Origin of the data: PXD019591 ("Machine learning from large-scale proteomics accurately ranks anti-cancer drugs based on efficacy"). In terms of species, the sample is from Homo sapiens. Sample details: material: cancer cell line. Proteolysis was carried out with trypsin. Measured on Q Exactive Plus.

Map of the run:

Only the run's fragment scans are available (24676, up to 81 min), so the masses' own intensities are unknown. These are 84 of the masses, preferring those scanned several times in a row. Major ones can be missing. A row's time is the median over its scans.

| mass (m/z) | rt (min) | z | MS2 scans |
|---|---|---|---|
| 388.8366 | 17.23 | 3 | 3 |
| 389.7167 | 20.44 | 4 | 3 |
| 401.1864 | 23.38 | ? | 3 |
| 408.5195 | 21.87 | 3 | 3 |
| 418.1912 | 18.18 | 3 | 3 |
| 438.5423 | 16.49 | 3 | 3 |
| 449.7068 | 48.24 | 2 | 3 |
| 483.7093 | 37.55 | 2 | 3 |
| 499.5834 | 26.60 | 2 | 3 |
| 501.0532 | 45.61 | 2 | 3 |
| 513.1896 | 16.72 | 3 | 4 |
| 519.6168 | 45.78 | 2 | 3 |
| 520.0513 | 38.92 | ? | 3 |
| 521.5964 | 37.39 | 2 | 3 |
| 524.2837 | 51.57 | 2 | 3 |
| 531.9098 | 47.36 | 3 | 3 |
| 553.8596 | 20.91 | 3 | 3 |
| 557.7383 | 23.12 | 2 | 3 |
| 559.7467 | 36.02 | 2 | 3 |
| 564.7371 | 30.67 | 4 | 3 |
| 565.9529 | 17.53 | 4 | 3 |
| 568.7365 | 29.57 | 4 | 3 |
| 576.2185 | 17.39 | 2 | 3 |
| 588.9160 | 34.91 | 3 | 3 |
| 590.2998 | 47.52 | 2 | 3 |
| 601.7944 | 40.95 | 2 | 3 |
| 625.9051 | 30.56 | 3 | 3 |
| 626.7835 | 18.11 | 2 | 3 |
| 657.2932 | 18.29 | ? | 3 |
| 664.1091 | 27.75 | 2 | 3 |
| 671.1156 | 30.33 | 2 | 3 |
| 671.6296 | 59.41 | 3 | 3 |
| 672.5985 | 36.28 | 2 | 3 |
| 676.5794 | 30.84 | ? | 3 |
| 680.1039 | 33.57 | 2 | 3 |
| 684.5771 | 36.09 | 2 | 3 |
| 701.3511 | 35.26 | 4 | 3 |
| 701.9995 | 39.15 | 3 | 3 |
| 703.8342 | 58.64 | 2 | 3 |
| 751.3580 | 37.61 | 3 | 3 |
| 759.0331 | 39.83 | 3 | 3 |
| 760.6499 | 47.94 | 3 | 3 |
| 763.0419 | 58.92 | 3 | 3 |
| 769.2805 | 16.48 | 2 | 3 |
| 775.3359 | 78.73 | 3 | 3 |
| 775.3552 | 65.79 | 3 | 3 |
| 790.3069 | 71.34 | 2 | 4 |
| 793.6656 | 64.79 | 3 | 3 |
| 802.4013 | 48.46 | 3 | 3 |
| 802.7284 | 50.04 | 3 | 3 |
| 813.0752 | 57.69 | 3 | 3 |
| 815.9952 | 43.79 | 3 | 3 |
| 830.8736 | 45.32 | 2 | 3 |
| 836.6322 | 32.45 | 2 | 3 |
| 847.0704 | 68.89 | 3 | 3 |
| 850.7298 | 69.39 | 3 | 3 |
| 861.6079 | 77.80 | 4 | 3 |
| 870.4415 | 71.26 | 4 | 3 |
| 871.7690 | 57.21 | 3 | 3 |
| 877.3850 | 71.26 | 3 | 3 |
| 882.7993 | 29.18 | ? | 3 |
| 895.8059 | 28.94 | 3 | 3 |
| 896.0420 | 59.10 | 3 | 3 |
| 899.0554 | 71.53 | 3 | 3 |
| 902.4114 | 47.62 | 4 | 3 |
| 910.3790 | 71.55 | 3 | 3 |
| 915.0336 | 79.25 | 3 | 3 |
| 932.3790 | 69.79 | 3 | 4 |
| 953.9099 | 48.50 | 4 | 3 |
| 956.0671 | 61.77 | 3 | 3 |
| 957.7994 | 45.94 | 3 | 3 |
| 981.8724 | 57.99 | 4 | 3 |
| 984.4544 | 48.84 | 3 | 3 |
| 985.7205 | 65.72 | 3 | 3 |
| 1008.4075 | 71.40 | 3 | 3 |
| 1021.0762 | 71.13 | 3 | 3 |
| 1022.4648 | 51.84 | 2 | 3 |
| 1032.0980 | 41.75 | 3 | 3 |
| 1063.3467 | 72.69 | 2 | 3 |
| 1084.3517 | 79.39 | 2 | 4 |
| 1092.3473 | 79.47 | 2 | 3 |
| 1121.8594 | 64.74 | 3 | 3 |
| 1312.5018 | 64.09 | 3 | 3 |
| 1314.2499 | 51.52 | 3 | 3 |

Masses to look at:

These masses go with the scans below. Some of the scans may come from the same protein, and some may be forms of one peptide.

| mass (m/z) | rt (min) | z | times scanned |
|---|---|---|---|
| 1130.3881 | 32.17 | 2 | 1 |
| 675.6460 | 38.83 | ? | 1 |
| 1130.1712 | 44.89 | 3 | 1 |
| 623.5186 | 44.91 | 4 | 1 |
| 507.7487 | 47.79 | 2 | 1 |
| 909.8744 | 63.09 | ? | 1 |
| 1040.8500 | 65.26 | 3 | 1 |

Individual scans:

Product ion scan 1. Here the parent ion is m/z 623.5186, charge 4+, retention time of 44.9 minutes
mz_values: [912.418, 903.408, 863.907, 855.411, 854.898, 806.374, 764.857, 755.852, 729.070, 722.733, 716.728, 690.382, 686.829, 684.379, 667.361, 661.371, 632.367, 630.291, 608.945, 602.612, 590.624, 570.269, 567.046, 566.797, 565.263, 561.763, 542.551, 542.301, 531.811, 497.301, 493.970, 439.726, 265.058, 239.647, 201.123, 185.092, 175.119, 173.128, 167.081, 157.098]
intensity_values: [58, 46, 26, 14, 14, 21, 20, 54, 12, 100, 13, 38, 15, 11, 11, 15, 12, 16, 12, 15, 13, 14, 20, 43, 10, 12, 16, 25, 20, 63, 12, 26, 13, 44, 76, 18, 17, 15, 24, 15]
Best hit: LSTTPS(+79.97)PTS(+79.97)SLHEDGVEDFRR
Probability: 0.30
Lower-ranked matches: LSTTPS(+79.97)PTSS(+79.97)LHEDGVEDFRR [0.25]; LSTT(+79.97)PSPTS(+79.97)SLHEDGVEDFRR [0.15]; LSTT(+79.97)PSPTSS(+79.97)LHEDGVEDFRR [0.10]; another sequence or form [0.20]
These differ only in where the modification sits.
Ion assignments for the first candidate:
| m/z | ion |
|---|---|
| 201.123 | b2 |
| 239.647 | y3^2 |
| 863.907 | y15-98^2 |
| 439.726 | y7^2 |
| 764.857 | y13-98^2 |
| 175.119 | y1 |
| 630.291 | y10^2 |
| 173.128 | a2 |
| 686.829 | y11^2 |
| 561.763 | y9^2 |

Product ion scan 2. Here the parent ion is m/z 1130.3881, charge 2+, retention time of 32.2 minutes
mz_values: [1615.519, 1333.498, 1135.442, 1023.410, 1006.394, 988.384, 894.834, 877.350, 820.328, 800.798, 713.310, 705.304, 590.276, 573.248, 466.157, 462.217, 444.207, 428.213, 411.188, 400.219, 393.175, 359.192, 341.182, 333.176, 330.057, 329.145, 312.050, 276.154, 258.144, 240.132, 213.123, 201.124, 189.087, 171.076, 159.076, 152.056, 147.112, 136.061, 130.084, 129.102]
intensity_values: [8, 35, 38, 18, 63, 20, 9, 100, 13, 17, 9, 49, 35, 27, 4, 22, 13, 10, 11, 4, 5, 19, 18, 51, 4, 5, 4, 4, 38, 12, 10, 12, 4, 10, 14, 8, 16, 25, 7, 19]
Best hit: TGVTSTS(+79.97)DS(+79.97)EEEGDDQEGEK
Probability: 0.60
Lower-ranked matches: TGVTST(+79.97)SDS(+79.97)EEEGDDQEGEK [0.15]; TGVTS(+79.97)TSDS(+79.97)EEEGDDQEGEK [0.15]
These differ only in where the modification sits.
Ion assignments for the first candidate:
| m/z | ion |
|---|---|
| 877.350 | y8 |
| 1006.394 | y9 |
| 333.176 | y3 |
| 705.304 | y6 |
| 1135.442 | y10 |
| 258.144 | b3 |
| 590.276 | y5 |
| 1333.498 | y12-98 |
| 573.248 | y5-17 |
| 462.217 | y4 |
| 988.384 | y9-18 |
| 359.192 | b4 |
| 129.102 | y1-18 |
| 341.182 | b4-18 |
| 147.112 | y1 |
| 159.076 | b2 |
| 444.207 | y4-18 |
| 820.328 | y7 |
| 201.124 | int(VT) |
| 240.132 | b3-18 |
| 428.213 | b5-18 |
| 171.076 | int(TS-18) |
| 1615.519 | y14-98 |
| 130.084 | y1-17 |
| 189.087 | int(TS) |
| 276.154 | y2 |

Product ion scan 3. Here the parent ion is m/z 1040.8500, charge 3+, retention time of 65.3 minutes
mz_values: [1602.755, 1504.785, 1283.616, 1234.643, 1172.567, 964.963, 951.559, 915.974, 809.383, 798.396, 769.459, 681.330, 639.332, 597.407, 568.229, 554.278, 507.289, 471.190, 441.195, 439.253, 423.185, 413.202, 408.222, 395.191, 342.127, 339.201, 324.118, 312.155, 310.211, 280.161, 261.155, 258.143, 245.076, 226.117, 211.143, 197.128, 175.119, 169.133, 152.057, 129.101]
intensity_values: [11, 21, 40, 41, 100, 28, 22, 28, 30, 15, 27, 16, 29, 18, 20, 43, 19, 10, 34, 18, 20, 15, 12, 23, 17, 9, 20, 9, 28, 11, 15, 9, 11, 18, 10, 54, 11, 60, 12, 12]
Best hit: EDPVLPVLEEAPQTPVAFDHS(+79.97)PQGLVQK
Probability: 0.90
Lower-ranked matches: none
Ion assignments:
| m/z | ion |
|---|---|
| 554.278 | b5 |
| 441.195 | b4 |
| 639.332 | int(PVLEEA) |
| 915.974 | y17-98^2 |
| 964.963 | y17^2 |
| 310.211 | int(PVL) |
| 769.459 | y7 |
| 1504.785 | y14-98 |
| 324.118 | b3-18 |
| 423.185 | b4-18 |
| 439.253 | int(PVLE) |
| 342.127 | b3 |
| 413.202 | a4 |
| 129.101 | y1-18 |
| 245.076 | b2 |
| 1602.755 | y14 |
| 258.143 | y2-17 |
| 312.155 | int(DPV) |

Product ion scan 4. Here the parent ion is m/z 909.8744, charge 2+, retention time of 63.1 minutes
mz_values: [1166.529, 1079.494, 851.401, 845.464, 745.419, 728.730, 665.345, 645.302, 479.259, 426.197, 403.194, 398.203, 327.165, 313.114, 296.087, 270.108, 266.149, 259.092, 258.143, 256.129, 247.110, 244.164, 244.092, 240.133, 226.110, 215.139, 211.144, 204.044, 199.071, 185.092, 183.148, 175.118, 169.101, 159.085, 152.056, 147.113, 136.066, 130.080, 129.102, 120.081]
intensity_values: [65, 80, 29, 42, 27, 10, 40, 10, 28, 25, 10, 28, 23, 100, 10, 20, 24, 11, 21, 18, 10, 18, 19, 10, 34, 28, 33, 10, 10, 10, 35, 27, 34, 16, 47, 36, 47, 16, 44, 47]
Best hit: NES(+79.97)LESPMGEWGFQK
Probability: 0.95
Lower-ranked matches: none
Ion assignments:
| m/z | ion |
|---|---|
| 313.114 | b3-98 |
| 1079.494 | y9 |
| 1166.529 | y10 |
| 120.081 | immonium F |
| 129.102 | y1-18 |
| 147.113 | y1 |
| 851.401 | y7 |
| 479.259 | y4 |
| 426.197 | b4-98 |
| 258.143 | y2-17 |
| 244.092 | b2 |
| 185.092 | int(SP) |

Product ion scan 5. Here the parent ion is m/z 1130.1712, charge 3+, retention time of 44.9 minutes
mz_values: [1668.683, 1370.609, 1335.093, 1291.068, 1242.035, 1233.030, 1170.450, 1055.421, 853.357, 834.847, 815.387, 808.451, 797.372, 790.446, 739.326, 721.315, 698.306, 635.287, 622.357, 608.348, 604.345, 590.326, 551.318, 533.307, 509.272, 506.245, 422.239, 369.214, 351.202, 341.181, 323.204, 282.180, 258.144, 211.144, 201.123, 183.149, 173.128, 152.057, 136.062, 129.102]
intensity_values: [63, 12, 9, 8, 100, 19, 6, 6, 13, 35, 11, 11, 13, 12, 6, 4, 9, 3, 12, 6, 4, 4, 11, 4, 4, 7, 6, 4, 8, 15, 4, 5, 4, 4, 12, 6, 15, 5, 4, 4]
Best hit: TVGT(+79.97)PIASVPGSTNTGTVPGSEKDSDSMETEEK
Probability: 0.85
Lower-ranked matches: another sequence or form [0.15]
Ion assignments:
| m/z | ion |
|---|---|
| 1242.035 | y24^2 |
| 1668.683 | y15 |
| 834.847 | y15^2 |
| 1233.030 | y24-18^2 |
| 341.181 | b4-98 |
| 173.128 | a2 |
| 853.357 | y7 |
| 622.357 | b7-98 |
| 1370.609 | y27^2 |
| 201.123 | b2 |
| 551.318 | b6-98 |
| 808.451 | b9-98 |
| 1335.093 | y26^2 |
| 506.245 | y4 |
| 1055.421 | y9 |
| 183.149 | int(PI-28) |
| 1170.450 | y10 |
| 282.180 | int(PIA) |
| 258.144 | b3 |
| 211.144 | int(PI) |
| 129.102 | y1-18 |
| 369.214 | int(PIAS) |
| 635.287 | y5 |

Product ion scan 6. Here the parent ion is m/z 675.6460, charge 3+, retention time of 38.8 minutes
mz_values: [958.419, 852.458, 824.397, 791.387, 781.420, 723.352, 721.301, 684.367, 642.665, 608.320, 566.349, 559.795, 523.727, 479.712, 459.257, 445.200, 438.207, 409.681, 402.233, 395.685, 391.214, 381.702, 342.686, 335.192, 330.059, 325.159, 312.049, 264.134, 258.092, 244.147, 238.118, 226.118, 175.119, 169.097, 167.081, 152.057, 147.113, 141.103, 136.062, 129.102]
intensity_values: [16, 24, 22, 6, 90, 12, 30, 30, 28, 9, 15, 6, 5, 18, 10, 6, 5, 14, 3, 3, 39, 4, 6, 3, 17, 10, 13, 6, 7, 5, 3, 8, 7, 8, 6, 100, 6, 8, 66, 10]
Best hit: RSS(+79.97)LQS(+79.97)PASVAPPQGPGTK
Probability: 0.50
Lower-ranked matches: RS(+79.97)SLQS(+79.97)PASVAPPQGPGTK [0.45]
These differ only in where the modification sits.
Ion assignments for the first candidate:
| m/z | ion |
|---|---|
| 781.420 | y8 |
| 391.214 | y8^2 |
| 721.301 | b6-98 |
| 684.367 | y7 |
| 852.458 | y9 |
| 409.681 | b7-98^2 |
| 459.257 | y5 |
| 129.102 | y1-18 |
| 445.200 | b8-98^2 |
| 342.686 | y7^2 |
| 147.113 | y1 |
| 402.233 | y4 |

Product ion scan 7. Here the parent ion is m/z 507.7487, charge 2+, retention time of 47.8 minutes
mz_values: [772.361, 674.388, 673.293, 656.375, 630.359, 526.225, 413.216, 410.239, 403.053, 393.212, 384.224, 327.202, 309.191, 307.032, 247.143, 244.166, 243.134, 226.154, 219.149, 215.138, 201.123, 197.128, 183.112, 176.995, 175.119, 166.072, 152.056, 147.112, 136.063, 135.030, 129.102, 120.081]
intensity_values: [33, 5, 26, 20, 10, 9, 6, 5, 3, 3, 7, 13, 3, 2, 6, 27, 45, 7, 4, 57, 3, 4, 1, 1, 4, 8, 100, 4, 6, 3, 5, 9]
Best hit: LEVFTT(+79.97)PK
Probability: 0.95
Lower-ranked matches: none
Ion assignments:
| m/z | ion |
|---|---|
| 215.138 | a2 |
| 243.134 | b2 |
| 772.361 | y6 |
| 244.166 | y2 |
| 673.293 | y5 |
| 327.202 | y3-98 |
| 120.081 | immonium F |
| 526.225 | y4 |
| 226.154 | y2-18 |
| 247.143 | int(VF) |
| 129.102 | y1-18 |
| 674.388 | y6-98 |
| 147.112 | y1 |
| 219.149 | int(VF-28) |

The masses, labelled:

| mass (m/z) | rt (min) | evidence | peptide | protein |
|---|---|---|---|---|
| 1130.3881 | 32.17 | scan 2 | TGVTSTS(+79.97)DS(+79.97)EEEGDDQEGEK (site uncertain) | PSIP1 |
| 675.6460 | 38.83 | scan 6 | RSS(+79.97)LQS(+79.97)PASVAPPQGPGTK (site uncertain) | CCDC88B |
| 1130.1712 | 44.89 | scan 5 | TVGT(+79.97)PIASVPGSTNTGTVPGSEKDSDSMETEEK | PSMD1 |
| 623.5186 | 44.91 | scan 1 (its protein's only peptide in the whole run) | LSTTPS(+79.97)PTS(+79.97)SLHEDGVEDFRR (only a guess) | TOX4, if the peptide is right (rests on one peptide) |
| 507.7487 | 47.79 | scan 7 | LEVFTT(+79.97)PK | AHCTF1 |
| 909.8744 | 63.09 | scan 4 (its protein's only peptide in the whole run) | NES(+79.97)LESPMGEWGFQK | STBD1 (rests on one peptide) |
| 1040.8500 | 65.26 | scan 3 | EDPVLPVLEEAPQTPVAFDHS(+79.97)PQGLVQK | CCDC88B |

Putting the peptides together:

- Scans 3 and 6: 2 peptides of Coiled-coil domain-containing protein 88B (CCDC88B, A6NC98). These scans cover residues 494-521 and 595-613 of its 1476 residues.